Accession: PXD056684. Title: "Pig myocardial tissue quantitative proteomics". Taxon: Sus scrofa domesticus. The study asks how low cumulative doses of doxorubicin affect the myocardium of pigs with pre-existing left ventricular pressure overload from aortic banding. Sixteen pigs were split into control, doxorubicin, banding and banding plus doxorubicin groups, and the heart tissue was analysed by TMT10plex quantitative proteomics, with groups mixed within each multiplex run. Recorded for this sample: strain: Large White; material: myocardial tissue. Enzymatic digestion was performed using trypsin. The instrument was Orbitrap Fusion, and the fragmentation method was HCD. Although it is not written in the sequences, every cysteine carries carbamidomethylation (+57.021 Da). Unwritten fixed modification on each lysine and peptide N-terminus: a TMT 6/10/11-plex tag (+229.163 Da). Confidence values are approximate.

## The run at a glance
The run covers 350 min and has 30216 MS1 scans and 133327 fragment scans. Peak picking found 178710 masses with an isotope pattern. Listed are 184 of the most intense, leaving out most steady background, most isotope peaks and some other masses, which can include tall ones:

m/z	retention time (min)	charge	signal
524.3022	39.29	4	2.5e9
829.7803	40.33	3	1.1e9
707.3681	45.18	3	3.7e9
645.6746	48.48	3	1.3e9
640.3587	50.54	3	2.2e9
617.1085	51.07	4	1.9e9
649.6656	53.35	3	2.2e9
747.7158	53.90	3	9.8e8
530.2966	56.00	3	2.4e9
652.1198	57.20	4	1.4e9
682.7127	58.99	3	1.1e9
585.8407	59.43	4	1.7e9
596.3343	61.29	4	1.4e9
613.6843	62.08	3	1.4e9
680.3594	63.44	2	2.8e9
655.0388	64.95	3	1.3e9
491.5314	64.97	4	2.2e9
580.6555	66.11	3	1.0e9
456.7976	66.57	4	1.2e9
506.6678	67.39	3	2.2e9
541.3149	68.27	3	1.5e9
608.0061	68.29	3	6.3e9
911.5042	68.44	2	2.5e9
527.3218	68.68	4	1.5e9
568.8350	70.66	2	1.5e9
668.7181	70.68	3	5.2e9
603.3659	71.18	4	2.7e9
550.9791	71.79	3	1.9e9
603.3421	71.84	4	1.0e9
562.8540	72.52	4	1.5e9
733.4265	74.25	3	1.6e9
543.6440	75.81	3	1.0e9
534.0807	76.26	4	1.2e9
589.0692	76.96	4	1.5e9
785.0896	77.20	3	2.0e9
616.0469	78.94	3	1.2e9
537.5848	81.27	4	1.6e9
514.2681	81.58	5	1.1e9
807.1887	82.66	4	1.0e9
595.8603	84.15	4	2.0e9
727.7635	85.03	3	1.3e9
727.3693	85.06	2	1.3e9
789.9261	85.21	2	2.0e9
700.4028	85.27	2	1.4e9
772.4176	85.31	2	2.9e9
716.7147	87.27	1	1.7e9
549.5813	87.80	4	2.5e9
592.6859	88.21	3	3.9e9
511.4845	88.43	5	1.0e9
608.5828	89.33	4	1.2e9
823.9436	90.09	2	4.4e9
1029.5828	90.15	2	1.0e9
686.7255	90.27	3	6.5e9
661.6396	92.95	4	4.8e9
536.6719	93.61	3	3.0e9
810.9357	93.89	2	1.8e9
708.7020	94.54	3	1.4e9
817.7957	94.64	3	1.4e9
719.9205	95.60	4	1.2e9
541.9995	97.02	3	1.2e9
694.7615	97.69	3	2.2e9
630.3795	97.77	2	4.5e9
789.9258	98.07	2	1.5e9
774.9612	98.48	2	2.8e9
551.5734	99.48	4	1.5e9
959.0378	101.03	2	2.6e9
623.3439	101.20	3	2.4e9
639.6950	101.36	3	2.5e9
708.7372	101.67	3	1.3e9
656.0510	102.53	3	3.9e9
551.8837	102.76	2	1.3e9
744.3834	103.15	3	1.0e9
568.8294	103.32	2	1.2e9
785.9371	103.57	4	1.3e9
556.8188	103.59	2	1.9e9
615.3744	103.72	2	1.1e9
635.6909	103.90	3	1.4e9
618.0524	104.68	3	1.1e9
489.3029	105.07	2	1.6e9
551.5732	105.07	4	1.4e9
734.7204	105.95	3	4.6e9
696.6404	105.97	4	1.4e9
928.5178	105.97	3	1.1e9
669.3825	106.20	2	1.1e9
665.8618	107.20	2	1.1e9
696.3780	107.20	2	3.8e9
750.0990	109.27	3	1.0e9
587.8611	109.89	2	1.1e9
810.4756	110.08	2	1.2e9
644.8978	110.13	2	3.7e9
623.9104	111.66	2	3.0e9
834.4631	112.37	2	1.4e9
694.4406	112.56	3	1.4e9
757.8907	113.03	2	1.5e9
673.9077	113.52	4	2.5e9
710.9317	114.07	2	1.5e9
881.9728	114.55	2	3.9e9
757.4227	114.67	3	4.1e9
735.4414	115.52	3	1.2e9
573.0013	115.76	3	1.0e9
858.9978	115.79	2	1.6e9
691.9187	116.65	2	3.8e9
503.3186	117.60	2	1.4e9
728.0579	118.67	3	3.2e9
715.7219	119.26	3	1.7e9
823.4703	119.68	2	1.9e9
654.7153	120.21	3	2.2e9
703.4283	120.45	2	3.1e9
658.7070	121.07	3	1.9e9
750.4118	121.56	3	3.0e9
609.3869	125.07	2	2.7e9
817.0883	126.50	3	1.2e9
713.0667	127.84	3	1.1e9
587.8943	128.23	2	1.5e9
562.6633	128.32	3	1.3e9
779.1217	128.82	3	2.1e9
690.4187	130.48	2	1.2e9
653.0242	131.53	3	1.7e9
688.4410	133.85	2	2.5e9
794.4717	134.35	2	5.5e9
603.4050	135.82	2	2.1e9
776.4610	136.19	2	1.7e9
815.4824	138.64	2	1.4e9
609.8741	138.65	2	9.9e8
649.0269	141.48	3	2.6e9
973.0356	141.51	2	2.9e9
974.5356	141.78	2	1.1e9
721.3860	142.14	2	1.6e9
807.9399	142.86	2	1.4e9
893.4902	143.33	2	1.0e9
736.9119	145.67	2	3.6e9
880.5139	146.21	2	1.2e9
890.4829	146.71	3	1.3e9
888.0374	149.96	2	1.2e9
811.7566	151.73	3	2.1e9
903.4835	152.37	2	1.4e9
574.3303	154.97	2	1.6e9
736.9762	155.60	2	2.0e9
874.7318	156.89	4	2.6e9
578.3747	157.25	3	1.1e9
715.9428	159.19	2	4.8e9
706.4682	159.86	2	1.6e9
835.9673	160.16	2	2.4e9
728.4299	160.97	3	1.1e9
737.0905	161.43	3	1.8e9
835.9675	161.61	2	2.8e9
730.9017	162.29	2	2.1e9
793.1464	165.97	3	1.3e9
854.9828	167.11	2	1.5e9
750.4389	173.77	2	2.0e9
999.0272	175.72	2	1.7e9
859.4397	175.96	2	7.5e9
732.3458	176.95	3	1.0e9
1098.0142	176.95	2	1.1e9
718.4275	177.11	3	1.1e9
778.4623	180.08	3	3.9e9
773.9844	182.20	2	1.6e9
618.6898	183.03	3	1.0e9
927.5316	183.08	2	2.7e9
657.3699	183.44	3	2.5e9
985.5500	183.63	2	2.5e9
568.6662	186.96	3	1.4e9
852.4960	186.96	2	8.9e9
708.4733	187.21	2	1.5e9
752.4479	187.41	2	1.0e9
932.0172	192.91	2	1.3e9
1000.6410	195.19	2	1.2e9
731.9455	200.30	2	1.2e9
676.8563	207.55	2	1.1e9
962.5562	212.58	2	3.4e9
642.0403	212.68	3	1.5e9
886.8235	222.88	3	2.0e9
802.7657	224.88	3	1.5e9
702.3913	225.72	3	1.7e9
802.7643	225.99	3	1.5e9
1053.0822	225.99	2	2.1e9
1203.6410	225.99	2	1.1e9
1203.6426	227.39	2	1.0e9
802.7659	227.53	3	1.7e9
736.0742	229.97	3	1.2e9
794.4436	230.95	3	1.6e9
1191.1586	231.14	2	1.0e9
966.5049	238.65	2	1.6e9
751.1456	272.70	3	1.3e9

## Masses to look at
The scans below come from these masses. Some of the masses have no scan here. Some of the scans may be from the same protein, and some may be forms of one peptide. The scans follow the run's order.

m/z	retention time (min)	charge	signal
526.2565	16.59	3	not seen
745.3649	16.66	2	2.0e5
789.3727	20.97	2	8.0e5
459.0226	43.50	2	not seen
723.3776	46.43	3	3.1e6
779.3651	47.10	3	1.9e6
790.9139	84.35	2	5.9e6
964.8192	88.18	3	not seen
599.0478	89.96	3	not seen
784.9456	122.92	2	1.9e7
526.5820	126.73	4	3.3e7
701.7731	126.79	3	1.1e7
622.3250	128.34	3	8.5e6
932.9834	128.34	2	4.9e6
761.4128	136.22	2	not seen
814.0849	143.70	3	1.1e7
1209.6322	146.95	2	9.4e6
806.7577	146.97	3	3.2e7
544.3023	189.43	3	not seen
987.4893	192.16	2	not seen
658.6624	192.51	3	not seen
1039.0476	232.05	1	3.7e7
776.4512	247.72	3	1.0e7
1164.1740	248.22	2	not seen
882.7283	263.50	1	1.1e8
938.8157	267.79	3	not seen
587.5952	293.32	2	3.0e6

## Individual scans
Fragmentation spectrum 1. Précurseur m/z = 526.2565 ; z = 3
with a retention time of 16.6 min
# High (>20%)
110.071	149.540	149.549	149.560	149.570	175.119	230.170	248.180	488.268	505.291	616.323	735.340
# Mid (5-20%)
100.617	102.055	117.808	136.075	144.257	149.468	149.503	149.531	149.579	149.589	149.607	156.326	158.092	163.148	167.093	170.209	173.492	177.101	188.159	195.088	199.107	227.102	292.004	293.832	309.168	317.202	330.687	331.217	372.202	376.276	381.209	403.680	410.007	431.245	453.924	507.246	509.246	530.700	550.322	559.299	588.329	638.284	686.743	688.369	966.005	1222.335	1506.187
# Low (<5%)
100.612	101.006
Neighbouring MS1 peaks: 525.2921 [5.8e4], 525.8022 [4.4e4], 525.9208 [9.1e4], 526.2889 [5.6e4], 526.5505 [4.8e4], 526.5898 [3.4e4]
Candidate sequences:
* SNGQPEPEGNYR (0.99)
From: IgG heavy chain (IGHG, L8B180)
Explained peaks: {"intact tag": 230.170, "y6+": 735.340, "y1+": 175.119, "b4+": 616.323, "b3+": 488.268, "y4+": 509.246, "b2+": 431.245, "y5+": 638.284, "y1-NH3+": 158.092, "a4+": 588.329, "Imm-Y": 136.075, "b1+": 317.202, "Imm-E": 102.055}

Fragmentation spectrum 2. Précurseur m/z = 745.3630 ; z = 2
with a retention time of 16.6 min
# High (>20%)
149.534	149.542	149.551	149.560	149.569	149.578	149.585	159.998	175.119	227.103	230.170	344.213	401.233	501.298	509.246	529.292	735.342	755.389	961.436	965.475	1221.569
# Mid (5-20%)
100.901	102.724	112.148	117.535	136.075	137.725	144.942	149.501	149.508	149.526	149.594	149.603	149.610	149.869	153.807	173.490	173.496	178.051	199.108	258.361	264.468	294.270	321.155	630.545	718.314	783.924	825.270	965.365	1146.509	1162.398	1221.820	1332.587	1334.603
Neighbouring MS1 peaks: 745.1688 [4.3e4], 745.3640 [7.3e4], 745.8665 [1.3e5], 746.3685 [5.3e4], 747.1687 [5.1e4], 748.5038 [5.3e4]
Against scan 1, this peptide measures about 87.04 Da lighter. Recurring here: scan 1's y1+, y4+ and y6+. Shifted by that mass: that scan's b2+ to 344.213 (b1+ here), b3+ to 401.233 (b2+ here), b4+ to 529.292 (b3+ here).
Candidate sequences:
* NGQPEPEGNYR (0.99)
From: IgG heavy chain (IGHG, L8B180)
Explained peaks: {"b3+": 529.292, "y6+": 735.342, "y8+": 961.436, "b5+": 755.389, "intact tag": 230.170, "y4+": 509.246, "a3+": 501.298, "y1+": 175.119, "b2+": 401.233, "b1+": 344.213, "y10+": 1146.509, "y2-NH3+": 321.155, "y6-NH3+": 718.314, "Imm-Y": 136.075}

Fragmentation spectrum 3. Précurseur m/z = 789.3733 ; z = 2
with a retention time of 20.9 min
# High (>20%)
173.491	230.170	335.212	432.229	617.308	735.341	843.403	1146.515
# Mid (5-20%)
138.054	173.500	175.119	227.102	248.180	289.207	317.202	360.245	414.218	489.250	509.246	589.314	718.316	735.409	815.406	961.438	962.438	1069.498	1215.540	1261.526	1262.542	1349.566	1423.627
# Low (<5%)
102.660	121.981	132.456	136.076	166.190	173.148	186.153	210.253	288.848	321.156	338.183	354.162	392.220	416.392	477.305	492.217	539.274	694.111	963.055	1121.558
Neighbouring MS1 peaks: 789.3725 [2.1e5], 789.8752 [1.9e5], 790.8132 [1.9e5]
Relative to scan 1, the neutral mass is about 0.98 Da heavier. The peaks in common include scan 1's b1+, y1+, y4+ and y6+. Shifted by that mass: that scan's b2+ to 432.229, b3+ to 489.250, b4+ to 617.308.
Candidate sequences:
* SN(deam)GQPEPEGNYR (0.99)
From: IgG heavy chain (IGHG, L8B180)
Explained peaks: {"b2+": 432.229, "y10+": 1146.515, "intact tag": 230.170, "b4+": 617.308, "y6+": 735.341, "b6+": 843.403, "y4+": 509.246, "b1+": 317.202, "y1+": 175.119, "a4+": 589.314, "y8+": 961.438, "a6+": 815.406, "int. PE": 227.102, "a1+": 289.207, "b3+": 489.250, "y6-NH3+": 718.316, "b2-H2O+": 414.218, "b8+": 1069.498, "y4-NH3+": 492.217, "y2+": 338.183, "y2-NH3+": 321.156, "Imm-Y": 136.076}

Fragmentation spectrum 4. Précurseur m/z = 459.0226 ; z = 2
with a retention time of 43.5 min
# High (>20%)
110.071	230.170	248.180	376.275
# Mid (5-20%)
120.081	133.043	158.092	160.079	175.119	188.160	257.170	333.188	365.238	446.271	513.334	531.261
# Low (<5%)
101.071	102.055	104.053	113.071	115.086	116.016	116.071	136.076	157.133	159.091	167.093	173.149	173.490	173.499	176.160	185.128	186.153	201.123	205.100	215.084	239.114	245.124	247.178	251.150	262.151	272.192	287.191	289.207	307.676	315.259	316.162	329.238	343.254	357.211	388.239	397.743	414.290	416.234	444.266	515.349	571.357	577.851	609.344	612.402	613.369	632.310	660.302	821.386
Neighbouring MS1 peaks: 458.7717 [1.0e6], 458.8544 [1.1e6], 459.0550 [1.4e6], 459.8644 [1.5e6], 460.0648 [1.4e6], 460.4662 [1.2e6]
Candidate sequences: no reliable match

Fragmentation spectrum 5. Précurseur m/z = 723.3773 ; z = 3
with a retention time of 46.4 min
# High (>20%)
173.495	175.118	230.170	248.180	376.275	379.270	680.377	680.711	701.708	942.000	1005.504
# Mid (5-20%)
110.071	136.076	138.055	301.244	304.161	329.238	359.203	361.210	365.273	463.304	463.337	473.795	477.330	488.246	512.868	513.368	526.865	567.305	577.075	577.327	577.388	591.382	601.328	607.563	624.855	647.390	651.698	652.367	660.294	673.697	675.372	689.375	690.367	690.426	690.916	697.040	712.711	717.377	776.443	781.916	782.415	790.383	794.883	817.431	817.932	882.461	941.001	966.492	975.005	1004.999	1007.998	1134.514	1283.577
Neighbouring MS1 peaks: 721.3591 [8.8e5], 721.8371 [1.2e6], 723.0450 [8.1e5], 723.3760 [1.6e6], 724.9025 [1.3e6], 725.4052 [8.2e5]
Candidate sequences:
* MKVESSQEANAEVMR via the M+1 peak (0.99)
From: Myocardial zonula adherens protein (A0A8D1GXS3)
Explained peaks: {"intact tag": 230.170, "b8-H2O++": 680.377, "y1+": 175.118, "p-NH3+++": 717.377, "b10++ 13C": 782.415, "b10++": 781.916, "y10+": 1134.514, "b8++": 689.375, "y7+": 790.383, "b11++ 13C": 817.932, "b7++": 624.855, "b4++": 473.795, "b11++": 817.431, "b1+": 361.210}

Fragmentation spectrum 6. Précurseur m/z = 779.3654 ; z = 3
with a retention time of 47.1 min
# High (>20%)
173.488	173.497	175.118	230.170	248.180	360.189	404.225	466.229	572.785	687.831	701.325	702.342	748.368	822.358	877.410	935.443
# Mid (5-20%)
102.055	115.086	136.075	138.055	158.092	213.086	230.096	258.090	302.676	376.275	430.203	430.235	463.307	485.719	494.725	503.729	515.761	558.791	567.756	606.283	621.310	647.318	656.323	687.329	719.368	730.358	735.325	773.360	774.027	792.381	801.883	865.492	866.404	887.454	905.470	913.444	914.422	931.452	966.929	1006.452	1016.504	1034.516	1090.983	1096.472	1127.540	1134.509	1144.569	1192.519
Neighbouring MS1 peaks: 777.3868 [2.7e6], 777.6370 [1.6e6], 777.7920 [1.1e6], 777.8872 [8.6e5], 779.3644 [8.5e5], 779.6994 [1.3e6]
Candidate sequences:
* SMRDPDVNPCLSESDASAR (0.99)
From: Coiled-coil-helix-coiled-coil-helix domain-containing protein 7 (A0A8D1DX71)
Explained peaks: {"b6++": 466.229, "y4+": 404.225, "y8+": 822.358, "b4++": 360.189, "y1+": 175.118, "intact tag": 230.170, "b8++": 572.785, "b4-NH3+": 702.342, "b10++": 701.325, "y9+": 935.443, "b6+": 931.452, "b6-NH3+": 914.422, "y11+": 1192.519, "y6+": 606.283, "b12-H2O++": 792.381, "int. PC": 258.090, "y1-NH3+": 158.092, "int. PC-CO": 230.096, "b8+": 1144.569, "b2-H2O+": 430.235, "b15++": 966.929, "b4+": 719.368, "b7++": 515.761, "y7+": 735.325, "b3++": 302.676, "b6-H2O+": 913.444, "p-H2O+++": 773.360, "b9++": 621.310, "int. DP": 213.086, "b8-NH3+": 1127.540, "Imm-E": 102.055}

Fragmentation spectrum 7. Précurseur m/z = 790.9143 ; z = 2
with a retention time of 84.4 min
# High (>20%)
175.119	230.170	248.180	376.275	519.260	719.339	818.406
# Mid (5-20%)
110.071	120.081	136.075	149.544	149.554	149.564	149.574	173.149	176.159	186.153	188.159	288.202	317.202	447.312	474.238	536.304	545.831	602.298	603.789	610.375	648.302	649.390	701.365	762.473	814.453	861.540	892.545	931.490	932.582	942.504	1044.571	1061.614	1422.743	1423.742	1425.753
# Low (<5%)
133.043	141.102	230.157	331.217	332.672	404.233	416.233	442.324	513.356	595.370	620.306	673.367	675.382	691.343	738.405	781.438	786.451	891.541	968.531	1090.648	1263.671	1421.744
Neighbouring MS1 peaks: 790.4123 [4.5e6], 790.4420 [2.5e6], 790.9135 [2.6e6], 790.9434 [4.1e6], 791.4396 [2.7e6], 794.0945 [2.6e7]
Candidate sequences: none found

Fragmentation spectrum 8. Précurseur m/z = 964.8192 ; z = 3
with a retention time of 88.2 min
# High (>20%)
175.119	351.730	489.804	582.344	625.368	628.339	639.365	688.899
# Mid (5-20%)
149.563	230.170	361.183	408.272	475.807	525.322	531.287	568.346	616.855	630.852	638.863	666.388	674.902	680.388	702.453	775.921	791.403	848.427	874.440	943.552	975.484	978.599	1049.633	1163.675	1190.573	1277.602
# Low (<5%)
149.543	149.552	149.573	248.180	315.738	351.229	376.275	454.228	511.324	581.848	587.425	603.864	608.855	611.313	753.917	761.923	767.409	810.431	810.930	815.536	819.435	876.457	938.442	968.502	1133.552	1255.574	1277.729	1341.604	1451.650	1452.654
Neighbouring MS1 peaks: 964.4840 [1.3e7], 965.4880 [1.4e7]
Candidate sequences:
* KDAGRFSGSSQGCGVCVFVCVR via the M+1 peak (0.25)
* KDAGRFSGSSQ(deam)GCGVCVFVCVR (0.10)
* another sequence or form (0.65)
From: Contactin associated protein family member 4 (A0A8D2CCH7), if the peptide is right
Explained peaks, taking the likeliest candidate: {"b8++": 639.365, "b2++": 351.730, "y1+": 175.119, "intact tag": 230.170, "b2+": 702.453, "b8-NH3++": 630.852, "b8+": 1277.729, "b1+": 587.425, "b12-NH3++ 13C": 810.930, "b12-NH3++": 810.431, "y10+": 1255.574}

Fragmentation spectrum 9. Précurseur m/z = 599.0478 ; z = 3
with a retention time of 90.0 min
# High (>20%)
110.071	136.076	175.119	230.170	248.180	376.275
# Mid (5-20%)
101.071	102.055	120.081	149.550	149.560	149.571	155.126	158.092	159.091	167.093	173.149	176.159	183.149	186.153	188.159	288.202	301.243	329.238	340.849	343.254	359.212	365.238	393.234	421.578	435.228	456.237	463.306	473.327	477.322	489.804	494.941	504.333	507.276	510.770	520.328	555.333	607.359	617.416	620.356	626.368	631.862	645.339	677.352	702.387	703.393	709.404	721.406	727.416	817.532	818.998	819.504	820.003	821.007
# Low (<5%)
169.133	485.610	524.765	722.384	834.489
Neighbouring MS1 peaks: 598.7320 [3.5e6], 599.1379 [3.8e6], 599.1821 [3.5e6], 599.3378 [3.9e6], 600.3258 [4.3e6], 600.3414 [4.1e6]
Candidate sequences:
* YLKDVTLQK (0.99)
From: Large ribosomal subunit protein uL22 (RPL17, A0A8D1WL65)
Explained peaks: {"intact tag": 230.170, "y1+": 376.275, "Imm-Y": 136.076, "a1+": 365.238, "b4++": 489.804, "b1+": 393.234, "y2+": 504.333, "Imm-Q": 101.071, "y3+": 617.416, "y5+": 817.532}

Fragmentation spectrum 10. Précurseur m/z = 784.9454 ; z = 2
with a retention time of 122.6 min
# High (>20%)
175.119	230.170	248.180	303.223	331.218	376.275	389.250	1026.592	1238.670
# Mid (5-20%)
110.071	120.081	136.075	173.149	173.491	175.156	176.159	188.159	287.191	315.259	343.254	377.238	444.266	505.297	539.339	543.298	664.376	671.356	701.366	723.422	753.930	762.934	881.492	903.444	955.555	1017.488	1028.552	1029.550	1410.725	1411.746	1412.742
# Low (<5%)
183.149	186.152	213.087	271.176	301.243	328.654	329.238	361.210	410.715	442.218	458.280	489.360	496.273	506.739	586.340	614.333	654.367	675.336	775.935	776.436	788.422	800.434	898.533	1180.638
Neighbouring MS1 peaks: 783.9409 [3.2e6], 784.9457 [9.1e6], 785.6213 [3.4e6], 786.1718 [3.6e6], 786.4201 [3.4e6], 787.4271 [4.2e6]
Candidate sequences:
* TPDAGPILADTLR (0.99)
From: Hydroxyacid-oxoacid transhydrogenase, mitochondrial (A0A8D1VXQ2)
Explained peaks: {"intact tag": 230.170, "b1+": 331.218, "y10+": 1026.592, "y1+": 175.119, "y3+": 389.250, "a1+": 303.223, "y12+": 1238.670, "b3+": 543.298, "b5+": 671.356, "b7+": 881.492, "y9+": 955.555, "y8+": 898.533, "y2-NH3+": 271.176, "b10+": 1180.638, "p-NH3++": 776.436, "b4+": 614.333, "p-H2O++": 775.935}
Probably mixed in: LGADDVIDYK (2+), giving y1+ 376.275, y2+ 539.339, b4+ 586.340, y3+ 654.367, b5+ 701.366, b6+ 800.434

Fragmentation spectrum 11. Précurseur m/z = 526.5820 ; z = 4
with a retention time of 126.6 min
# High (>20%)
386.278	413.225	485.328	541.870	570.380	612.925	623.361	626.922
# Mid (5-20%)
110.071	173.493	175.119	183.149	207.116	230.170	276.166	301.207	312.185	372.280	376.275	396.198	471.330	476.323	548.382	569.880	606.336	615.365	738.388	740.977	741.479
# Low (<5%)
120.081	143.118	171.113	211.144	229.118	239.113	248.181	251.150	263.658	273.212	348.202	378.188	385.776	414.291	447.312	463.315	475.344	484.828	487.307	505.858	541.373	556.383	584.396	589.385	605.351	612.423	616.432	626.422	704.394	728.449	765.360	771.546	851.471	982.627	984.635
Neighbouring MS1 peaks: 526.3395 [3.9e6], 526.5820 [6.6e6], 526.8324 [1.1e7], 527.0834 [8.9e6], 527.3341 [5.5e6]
Candidate sequences:
* AIKPTLGLIDPLHTR (0.99)
From: Hydroxyacid-oxoacid transhydrogenase, mitochondrial (A0A8D1VXQ2)
Explained peaks: {"b7++": 570.380, "y5+": 623.361, "b5++": 485.328, "b3++": 386.278, "b8++": 626.922, "y3+": 413.225, "b6++": 541.870, "intact tag": 230.170, "Imm-H": 110.071, "b10++ 13C": 741.479, "y1+": 175.119, "y5++": 312.185, "b5-H2O++": 476.323, "b10++": 740.977, "int. PL-CO": 183.149, "y6+": 738.388, "y2+": 276.166, "b1+": 301.207, "y3-NH3+": 396.198, "y5-NH3+": 606.336, "y3++": 207.116, "b2+": 414.291, "int. HT": 239.113, "b3+": 771.546, "int. LH": 251.150, "int. PLH": 348.202, "int. LG": 171.113, "a1+": 273.212, "int. LG-CO": 143.118, "y7+": 851.471, "int. ID": 229.118, "y4++": 263.658, "y5-H2O+": 605.351, "int. PL": 211.144}

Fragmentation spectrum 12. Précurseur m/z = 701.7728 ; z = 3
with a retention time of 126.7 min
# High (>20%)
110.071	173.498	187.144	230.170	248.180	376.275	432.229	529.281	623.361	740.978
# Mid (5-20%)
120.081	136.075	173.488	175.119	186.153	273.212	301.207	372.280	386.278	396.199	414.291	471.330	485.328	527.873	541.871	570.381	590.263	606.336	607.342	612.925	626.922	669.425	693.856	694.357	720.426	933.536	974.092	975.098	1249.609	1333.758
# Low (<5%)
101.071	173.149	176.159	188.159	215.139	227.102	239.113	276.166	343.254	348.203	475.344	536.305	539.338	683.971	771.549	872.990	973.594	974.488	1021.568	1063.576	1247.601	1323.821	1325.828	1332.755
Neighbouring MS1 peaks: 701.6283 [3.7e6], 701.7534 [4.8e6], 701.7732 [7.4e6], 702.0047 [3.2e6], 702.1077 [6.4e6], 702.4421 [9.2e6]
The same neutral mass as scan 11, at another charge and at about the same time. Recurring here: scan 11's b5++, b6++, b7++, b8++, b10++, y1+, y2+ and y5+.
Candidate sequences:
* AIKPTLGLIDPLHTR (0.99)
From: Hydroxyacid-oxoacid transhydrogenase, mitochondrial (A0A8D1VXQ2)
Explained peaks: {"y5+": 623.361, "intact tag": 230.170, "b10++": 740.978, "Imm-H": 110.071, "y1+": 175.119, "b7++": 570.381, "b8++": 626.922, "b1+": 301.207, "b3++": 386.278, "y5-NH3+": 606.336, "b5++": 485.328, "b2+": 414.291, "a1+": 273.212, "y3-NH3+": 396.199, "y12+ 13C": 1333.758, "b6++": 541.871, "b3+": 771.549, "y9+": 1021.568, "y12+": 1332.755, "int. PLH": 348.203, "y2+": 276.166}

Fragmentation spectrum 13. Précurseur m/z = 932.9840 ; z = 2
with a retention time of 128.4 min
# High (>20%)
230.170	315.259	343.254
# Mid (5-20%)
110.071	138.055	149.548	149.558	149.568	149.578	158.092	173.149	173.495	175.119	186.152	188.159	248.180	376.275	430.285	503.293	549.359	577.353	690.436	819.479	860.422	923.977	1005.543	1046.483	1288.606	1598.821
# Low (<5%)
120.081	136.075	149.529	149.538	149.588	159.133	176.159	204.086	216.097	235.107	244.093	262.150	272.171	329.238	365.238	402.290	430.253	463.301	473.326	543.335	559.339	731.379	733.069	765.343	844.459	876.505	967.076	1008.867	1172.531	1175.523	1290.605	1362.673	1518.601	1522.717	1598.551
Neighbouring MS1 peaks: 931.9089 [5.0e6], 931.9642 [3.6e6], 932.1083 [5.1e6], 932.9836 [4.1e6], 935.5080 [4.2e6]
Candidate sequences:
* ISFLEGENNELQSR (0.99)
From: Myocardial zonula adherens protein (A0A8D1GXS3)
Explained peaks: {"intact tag": 230.170, "b1+": 343.254, "a1+": 315.259, "y1+": 175.119, "y9+": 1046.483, "b5+": 819.479, "b4+": 690.436, "b3+": 577.353, "b2+": 430.285, "y4+": 503.293, "a3+": 549.359, "y7+": 860.422, "y1-NH3+": 158.092, "p-H2O++": 923.977, "b7+": 1005.543, "y11+": 1288.606, "Imm-F": 120.081, "y13+": 1522.717, "y10+": 1175.523, "b6+": 876.505, "b10+": 1362.673, "a2+": 402.290, "int. QS": 216.097, "b3-H2O+": 559.339, "y2+": 262.150, "int. EN": 244.093, "int. SF": 235.107}

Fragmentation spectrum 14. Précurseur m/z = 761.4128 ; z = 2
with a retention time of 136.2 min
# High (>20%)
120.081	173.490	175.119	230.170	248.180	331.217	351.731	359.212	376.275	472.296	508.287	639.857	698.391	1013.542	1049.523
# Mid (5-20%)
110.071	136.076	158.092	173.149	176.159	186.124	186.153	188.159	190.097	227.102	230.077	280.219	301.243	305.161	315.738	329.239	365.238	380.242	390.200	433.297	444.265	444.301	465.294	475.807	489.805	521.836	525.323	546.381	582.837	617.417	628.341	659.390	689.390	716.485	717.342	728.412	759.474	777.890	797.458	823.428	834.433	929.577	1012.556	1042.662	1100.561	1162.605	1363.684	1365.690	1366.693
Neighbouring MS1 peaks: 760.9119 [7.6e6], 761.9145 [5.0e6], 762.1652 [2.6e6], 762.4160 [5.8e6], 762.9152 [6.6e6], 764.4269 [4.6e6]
Candidate sequences:
* ELPEVTDSVFR via the M+1 peak (0.99)
From: Monoglyceride lipase (MGLL, A0A4X1TW10)
Explained peaks: {"intact tag": 230.170, "b1+": 359.212, "y4+": 508.287, "y1+": 175.119, "y9+": 1049.523, "b2+": 472.296, "Imm-F": 120.081, "b4+": 698.391, "b7+": 1013.542, "a1+": 331.217, "y2-NH3+": 305.161, "a2+": 444.301, "y10+": 1162.605, "b5+": 797.458, "y1-NH3+": 158.092, "y7+": 823.428, "b8+": 1100.561}

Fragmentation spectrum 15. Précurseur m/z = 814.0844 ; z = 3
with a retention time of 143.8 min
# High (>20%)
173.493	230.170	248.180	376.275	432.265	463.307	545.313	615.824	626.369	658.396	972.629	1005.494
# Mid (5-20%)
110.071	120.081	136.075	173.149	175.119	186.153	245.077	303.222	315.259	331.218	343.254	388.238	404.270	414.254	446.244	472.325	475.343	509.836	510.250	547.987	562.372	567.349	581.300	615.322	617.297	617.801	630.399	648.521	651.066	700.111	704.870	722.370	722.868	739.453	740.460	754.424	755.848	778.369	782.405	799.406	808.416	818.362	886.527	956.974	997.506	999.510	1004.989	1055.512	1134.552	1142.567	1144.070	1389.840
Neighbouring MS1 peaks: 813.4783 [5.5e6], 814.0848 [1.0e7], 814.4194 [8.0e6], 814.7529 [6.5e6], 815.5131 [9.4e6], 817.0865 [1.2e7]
Candidate sequences:
* TTPPQQDVDGTYFLYSK plus a sodium ion in place of a proton (+21.982 Da), site not determined (0.90)
From: IgG heavy chain (IGHG, L8B180)
Explained peaks: {"intact tag": 230.170, "y1+": 376.275, "b2+": 432.265, "y2+": 463.307, "y15++ 13C": 1005.494, "b4+": 626.369, "Imm-Y": 136.075, "y15++": 1004.989, "y10++ 13C": 722.868, "Imm-F": 120.081, "b5+": 754.424, "b1+": 331.218, "b7+": 997.506, "a1+": 303.222, "y10++": 722.370, "y4+": 739.453, "a2+": 404.270, "p-NH3+++": 808.416, "y16++": 1055.512, "b2-H2O+": 414.254, "y5+": 886.527}

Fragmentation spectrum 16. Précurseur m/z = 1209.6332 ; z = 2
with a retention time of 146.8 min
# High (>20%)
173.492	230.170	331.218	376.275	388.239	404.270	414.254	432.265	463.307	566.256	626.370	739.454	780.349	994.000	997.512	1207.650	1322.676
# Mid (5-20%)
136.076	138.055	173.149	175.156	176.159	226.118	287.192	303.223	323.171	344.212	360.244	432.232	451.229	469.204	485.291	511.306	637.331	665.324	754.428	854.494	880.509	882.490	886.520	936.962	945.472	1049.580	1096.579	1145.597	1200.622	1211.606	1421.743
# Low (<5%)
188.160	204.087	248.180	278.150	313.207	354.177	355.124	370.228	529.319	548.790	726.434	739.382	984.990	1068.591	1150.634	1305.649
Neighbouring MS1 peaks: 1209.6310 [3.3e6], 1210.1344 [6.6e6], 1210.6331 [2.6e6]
Compared with scan 15, the neutral mass is about 21.98 Da lighter. The peaks in common include scan 15's b2+, b4+, b5+, b7+, y1+, y2+, y4+ and y5+. Moved by the same mass, divided by the ion's charge: scan 15's y15++ to 994.000.
Candidate sequences:
* TTPPQQDVDGTYFLYSK (0.99)
From: IgG heavy chain (IGHG, L8B180)
Explained peaks: {"intact tag": 230.170, "b2+": 432.265, "y15++": 994.000, "b1+": 331.218, "y2+": 463.307, "y8+": 1207.650, "y1+": 376.275, "b4+": 626.370, "b7+": 997.512, "a2+": 404.270, "int. PPQQD": 566.256, "y4+": 739.454, "b2-H2O+": 414.254, "y9+": 1322.676, "a1+": 303.223, "y5+": 886.520, "int. PPQ": 323.171, "b5+": 754.428, "int. PQQD": 469.204, "b9+": 1211.606, "int. PQ": 226.118, "int. PPQQDV": 665.324, "b8+": 1096.579, "y6+": 1049.580, "y14++": 945.472, "Imm-Y": 136.076, "int. PPQQ": 451.229, "y10+": 1421.743, "b3-H2O+": 511.306, "p-H2O++": 1200.622, "b6+": 882.490, "a6+": 854.494, "y14-NH3++": 936.962, "a5+": 726.434, "y15-H2O++": 984.990, "b3+": 529.319, "int. PQQ": 354.177, "y7+": 1150.634, "y9-NH3+": 1305.649, "a8+": 1068.591}

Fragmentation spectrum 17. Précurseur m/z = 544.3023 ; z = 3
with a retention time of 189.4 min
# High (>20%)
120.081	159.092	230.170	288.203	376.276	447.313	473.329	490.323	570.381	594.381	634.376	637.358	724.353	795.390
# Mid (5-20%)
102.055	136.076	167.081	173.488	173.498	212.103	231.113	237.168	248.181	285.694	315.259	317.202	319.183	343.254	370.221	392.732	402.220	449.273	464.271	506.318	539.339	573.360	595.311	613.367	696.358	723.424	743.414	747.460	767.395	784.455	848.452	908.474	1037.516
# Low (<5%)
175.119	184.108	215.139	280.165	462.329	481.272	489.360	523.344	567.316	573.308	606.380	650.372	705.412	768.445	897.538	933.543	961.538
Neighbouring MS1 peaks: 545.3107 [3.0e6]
Candidate sequences:
* SFMEAIEFAK (0.99)
From: Hydroxyacid-oxoacid transhydrogenase, mitochondrial (A0A8D1VXQ2)
Explained peaks: {"y1+": 376.276, "b4+": 724.353, "b5+": 795.390, "intact tag": 230.170, "y2+": 447.313, "Imm-F": 120.081, "y3+": 594.381, "b3+": 595.311, "y4+": 723.424, "b2+": 464.271, "a4+": 696.358, "b6+": 908.474, "Imm-E": 102.055, "a5+": 767.395, "b1+": 317.202, "b7+": 1037.516, "y4-H2O+": 705.412, "a3+": 567.316}
Probably mixed in: LFM(ox)PNLVPPK (3+), giving y2+ 473.329, b2+ 490.323, y3+ 570.381, b3+ 637.358, b5+ 848.452, b6+ 961.538

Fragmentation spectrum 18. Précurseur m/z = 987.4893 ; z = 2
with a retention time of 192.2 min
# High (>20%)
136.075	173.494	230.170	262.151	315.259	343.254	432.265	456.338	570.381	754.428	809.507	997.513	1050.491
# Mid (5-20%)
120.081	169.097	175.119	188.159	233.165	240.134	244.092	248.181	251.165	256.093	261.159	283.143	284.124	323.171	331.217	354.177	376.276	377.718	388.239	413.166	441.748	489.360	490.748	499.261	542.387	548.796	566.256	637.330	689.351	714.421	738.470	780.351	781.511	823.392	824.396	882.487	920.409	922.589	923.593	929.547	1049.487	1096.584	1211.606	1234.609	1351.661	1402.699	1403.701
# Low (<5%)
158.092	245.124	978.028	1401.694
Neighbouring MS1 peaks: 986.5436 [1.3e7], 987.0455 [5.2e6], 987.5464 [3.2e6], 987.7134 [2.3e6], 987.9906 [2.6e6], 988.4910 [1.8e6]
Relative to scan 16, this peptide measures about 444.29 Da lighter. Shared peaks include scan 16's b1+, b2+, b5+, b6+, b7+, b8+ and b9+.
Candidate sequences:
* TTPPQQDVDGTYFLY (0.99)
From: IgG heavy chain (IGHG, L8B180)
Explained peaks: {"intact tag": 230.170, "b2+": 432.265, "b5+": 754.428, "Imm-Y": 136.075, "b7+": 997.513, "Imm-F": 120.081, "b6+": 882.487, "b1+": 331.217, "b8+": 1096.584, "b9+": 1211.606, "b11-H2O+": 1351.661}

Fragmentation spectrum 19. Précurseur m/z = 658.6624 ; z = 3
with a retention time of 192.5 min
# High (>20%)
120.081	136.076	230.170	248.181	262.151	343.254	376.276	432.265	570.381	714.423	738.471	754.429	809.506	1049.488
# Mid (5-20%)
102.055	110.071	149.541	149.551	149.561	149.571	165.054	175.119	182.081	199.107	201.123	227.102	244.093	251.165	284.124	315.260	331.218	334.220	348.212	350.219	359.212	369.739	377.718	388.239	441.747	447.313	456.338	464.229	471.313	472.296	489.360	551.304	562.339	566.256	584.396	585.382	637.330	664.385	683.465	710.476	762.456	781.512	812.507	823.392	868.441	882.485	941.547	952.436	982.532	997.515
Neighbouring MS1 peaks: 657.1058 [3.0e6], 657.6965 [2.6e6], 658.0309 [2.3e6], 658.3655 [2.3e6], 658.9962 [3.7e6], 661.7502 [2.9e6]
Same neutral mass as scan 18, in a different charge state and at about the same time. Recurring here: that scan's b1+, b2+, b5+, b6+ and b7+.
Candidate sequences:
* TTPPQQDVDGTYFLY (0.85)
* another sequence or form (0.15)
From: IgG heavy chain (IGHG, L8B180)
Explained peaks: {"Imm-F": 120.081, "b2+": 432.265, "intact tag": 230.170, "Imm-Y": 136.076, "b5+": 754.429, "b7+": 997.515, "int. PPQQD": 566.256, "y1+": 182.081, "b1+": 331.218, "b6+": 882.485}

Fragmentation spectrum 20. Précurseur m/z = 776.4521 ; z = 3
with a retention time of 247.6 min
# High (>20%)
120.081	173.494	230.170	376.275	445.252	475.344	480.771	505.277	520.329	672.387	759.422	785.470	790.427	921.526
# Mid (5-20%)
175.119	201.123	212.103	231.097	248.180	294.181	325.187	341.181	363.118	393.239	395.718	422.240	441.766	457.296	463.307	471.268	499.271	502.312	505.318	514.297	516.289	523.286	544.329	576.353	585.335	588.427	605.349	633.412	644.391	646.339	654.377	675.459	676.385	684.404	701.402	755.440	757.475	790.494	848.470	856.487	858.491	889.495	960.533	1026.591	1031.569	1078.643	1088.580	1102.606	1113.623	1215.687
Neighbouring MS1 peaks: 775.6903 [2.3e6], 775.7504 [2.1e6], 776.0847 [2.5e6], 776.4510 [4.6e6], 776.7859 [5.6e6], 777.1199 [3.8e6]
Candidate sequences:
* NLSQLPPVQTVMDSLVK (0.99)
From: Hydroxyacid-oxoacid transhydrogenase, mitochondrial (A0A8D1VXQ2)
Explained peaks: {"b5+": 785.470, "y1+": 376.275, "b4+": 672.387, "y2+": 475.344, "intact tag": 230.170, "y6+": 921.526, "y4+": 675.459, "int. PPVQ": 422.240, "a5+": 757.475, "y5+": 790.494, "int. PPV": 294.181, "b3+": 544.329, "y3+": 588.427, "b4-H2O+": 654.377, "b8+": 1078.643, "a4+": 644.391, "b2+": 457.296, "int. PVQ": 325.187, "int. PPVQT": 523.286}

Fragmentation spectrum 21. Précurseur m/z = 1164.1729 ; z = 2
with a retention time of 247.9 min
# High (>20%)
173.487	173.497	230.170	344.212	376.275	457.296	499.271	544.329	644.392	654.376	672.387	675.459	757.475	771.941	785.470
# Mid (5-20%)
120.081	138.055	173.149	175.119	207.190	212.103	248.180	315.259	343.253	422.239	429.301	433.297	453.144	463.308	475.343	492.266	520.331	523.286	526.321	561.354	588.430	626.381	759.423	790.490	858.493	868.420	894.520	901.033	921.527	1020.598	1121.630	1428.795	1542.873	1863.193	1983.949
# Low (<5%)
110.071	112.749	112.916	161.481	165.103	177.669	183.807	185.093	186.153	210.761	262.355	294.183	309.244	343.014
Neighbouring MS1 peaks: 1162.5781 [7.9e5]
The same neutral mass as scan 20, at another charge and at about the same time. Shared peaks include scan 20's b4+, b5+, y1+, y2+, y3+, y4+, y5+ and y6+.
Candidate sequences:
* NLSQLPPVQTVMDSLVK (0.99)
From: Hydroxyacid-oxoacid transhydrogenase, mitochondrial (A0A8D1VXQ2)
Explained peaks: {"intact tag": 230.170, "b4+": 672.387, "b5+": 785.470, "y1+": 376.275, "y12++": 771.941, "b3+": 544.329, "y4+": 675.459, "a4+": 644.392, "a5+": 757.475, "b1+": 344.212, "b2+": 457.296, "b4-H2O+": 654.376, "a2+": 429.301, "y12+": 1542.873, "y2+": 475.343, "y6+": 921.527, "y5+": 790.490, "int. PPVQ": 422.239, "y3+": 588.430, "y7+": 1020.598, "b3-H2O+": 526.321, "y11-NH3+": 1428.795, "int. PPVQT": 523.286, "int. PPV": 294.183}

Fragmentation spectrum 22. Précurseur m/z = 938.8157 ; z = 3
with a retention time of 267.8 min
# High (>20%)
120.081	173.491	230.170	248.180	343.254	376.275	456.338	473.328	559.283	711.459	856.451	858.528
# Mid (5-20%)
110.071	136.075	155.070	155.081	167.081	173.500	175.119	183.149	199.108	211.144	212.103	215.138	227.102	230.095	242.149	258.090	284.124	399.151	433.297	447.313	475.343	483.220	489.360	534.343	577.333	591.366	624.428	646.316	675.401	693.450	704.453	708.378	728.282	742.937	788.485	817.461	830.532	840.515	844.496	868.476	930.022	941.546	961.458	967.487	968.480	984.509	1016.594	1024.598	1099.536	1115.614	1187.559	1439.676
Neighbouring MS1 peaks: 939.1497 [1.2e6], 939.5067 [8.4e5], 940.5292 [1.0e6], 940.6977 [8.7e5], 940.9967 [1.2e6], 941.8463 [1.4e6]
Candidate sequences:
* LLPASFPCIFGPGEDQPLSPEASR (0.99)
From: 5-oxoprolinase, ATP-hydrolysing (A0A8D0V9D6)
Explained peaks: {"intact tag": 230.170, "Imm-F": 120.081, "y8+": 856.451, "b6+": 858.528, "b2+": 456.338, "y5+": 559.283, "b5+": 711.459, "b1+": 343.254, "y1+": 175.119, "y6+": 646.316, "b5-H2O+": 693.450, "int. PGE": 284.124, "y9+": 984.509, "y10+": 1099.536, "b6-H2O+": 840.515, "b8+": 1115.614, "b4+": 624.428, "int. PGED": 399.151, "a6+": 830.532, "y9-NH3+": 967.487, "y14+": 1439.676, "int. GPG": 212.103}

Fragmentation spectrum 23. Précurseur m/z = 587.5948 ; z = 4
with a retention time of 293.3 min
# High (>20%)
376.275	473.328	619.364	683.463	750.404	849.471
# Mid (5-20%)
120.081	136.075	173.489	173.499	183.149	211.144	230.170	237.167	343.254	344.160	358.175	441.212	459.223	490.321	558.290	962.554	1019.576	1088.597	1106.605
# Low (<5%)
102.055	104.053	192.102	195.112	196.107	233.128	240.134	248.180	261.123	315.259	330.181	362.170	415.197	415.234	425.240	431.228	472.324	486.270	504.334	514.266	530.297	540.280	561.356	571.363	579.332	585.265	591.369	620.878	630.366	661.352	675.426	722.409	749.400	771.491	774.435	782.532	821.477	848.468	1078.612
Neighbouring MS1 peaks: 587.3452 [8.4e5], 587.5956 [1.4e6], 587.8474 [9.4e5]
Candidate sequences: unassigned
Part of the spectrum fits: LFEMVLGSPPYTVPLPK (4+), giving y1+ 376.275, y2+ 473.328, b2+ 490.321, b3+ 619.364, y4+ 683.463, b4+ 750.404, y5+ 782.532, b5+ 849.471, b6+ 962.554, b7+ 1019.576, b8+ 1106.605

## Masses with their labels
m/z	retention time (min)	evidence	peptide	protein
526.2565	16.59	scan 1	SNGQPEPEGNYR	IGHG
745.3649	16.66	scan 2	NGQPEPEGNYR	IGHG
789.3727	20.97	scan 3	SN(deam)GQPEPEGNYR	IGHG
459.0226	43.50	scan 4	unassigned	-
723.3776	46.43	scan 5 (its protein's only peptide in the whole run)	MKVESSQEANAEVMR via the M+1 peak	Myocardial zonula adherens protein (A0A8D1GXS3) (rests on one peptide)
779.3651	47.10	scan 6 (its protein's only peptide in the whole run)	SMRDPDVNPCLSESDASAR	Coiled-coil-helix-coiled-coil-helix domain-containing protein 7 (A0A8D1DX71) (rests on one peptide)
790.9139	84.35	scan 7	unassigned	-
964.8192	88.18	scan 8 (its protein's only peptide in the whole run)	KDAGRFSGSSQGCGVCVFVCVR via the M+1 peak (only a guess)	Contactin associated protein family member 4 (A0A8D2CCH7), if the peptide is right (rests on one peptide)
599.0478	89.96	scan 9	YLKDVTLQK	RPL17
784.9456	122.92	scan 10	TPDAGPILADTLR	Hydroxyacid-oxoacid transhydrogenase, mitochondrial (A0A8D1VXQ2)
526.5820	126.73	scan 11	AIKPTLGLIDPLHTR	Hydroxyacid-oxoacid transhydrogenase, mitochondrial (A0A8D1VXQ2)
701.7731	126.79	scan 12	AIKPTLGLIDPLHTR	Hydroxyacid-oxoacid transhydrogenase, mitochondrial (A0A8D1VXQ2)
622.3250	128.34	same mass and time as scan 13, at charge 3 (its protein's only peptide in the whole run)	ISFLEGENNELQSR	Myocardial zonula adherens protein (A0A8D1GXS3) (rests on one peptide)
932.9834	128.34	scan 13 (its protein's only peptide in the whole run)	ISFLEGENNELQSR	Myocardial zonula adherens protein (A0A8D1GXS3) (rests on one peptide)
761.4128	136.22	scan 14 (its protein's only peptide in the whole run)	ELPEVTDSVFR via the M+1 peak	MGLL (rests on one peptide)
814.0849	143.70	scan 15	TTPPQQDVDGTYFLYSK + a sodium ion in place of a proton (+21.982 Da) (site open)	IGHG
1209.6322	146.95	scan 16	TTPPQQDVDGTYFLYSK	IGHG
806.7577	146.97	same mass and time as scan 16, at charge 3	TTPPQQDVDGTYFLYSK	IGHG
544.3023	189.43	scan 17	SFMEAIEFAK	Hydroxyacid-oxoacid transhydrogenase, mitochondrial (A0A8D1VXQ2)
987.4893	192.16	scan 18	TTPPQQDVDGTYFLY	IGHG
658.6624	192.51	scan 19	TTPPQQDVDGTYFLY	IGHG
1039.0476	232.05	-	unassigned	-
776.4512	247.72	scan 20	NLSQLPPVQTVMDSLVK	Hydroxyacid-oxoacid transhydrogenase, mitochondrial (A0A8D1VXQ2)
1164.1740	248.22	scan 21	NLSQLPPVQTVMDSLVK	Hydroxyacid-oxoacid transhydrogenase, mitochondrial (A0A8D1VXQ2)
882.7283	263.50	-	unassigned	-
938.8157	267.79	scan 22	LLPASFPCIFGPGEDQPLSPEASR	5-oxoprolinase, ATP-hydrolysing (A0A8D0V9D6)
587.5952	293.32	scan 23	unassigned	-

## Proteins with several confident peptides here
- Scans 1, 2, 3, 15, 16, 18 and 19: 4 peptides of IgG heavy chain (IGHG, L8B180). These scans cover residues 398-426 of its 464 residues.
- Scans 5 and 13: 2 peptides of Myocardial zonula adherens protein (A0A8D1GXS3). These scans cover residues 225-239 and 401-414 of its 472 residues.
- Scans 10, 11, 12, 17, 20 and 21: 4 peptides of Hydroxyacid-oxoacid transhydrogenase, mitochondrial (A0A8D1VXQ2). These scans cover residues 132-148, 167-176, 264-278 and 445-457 of its 535 residues.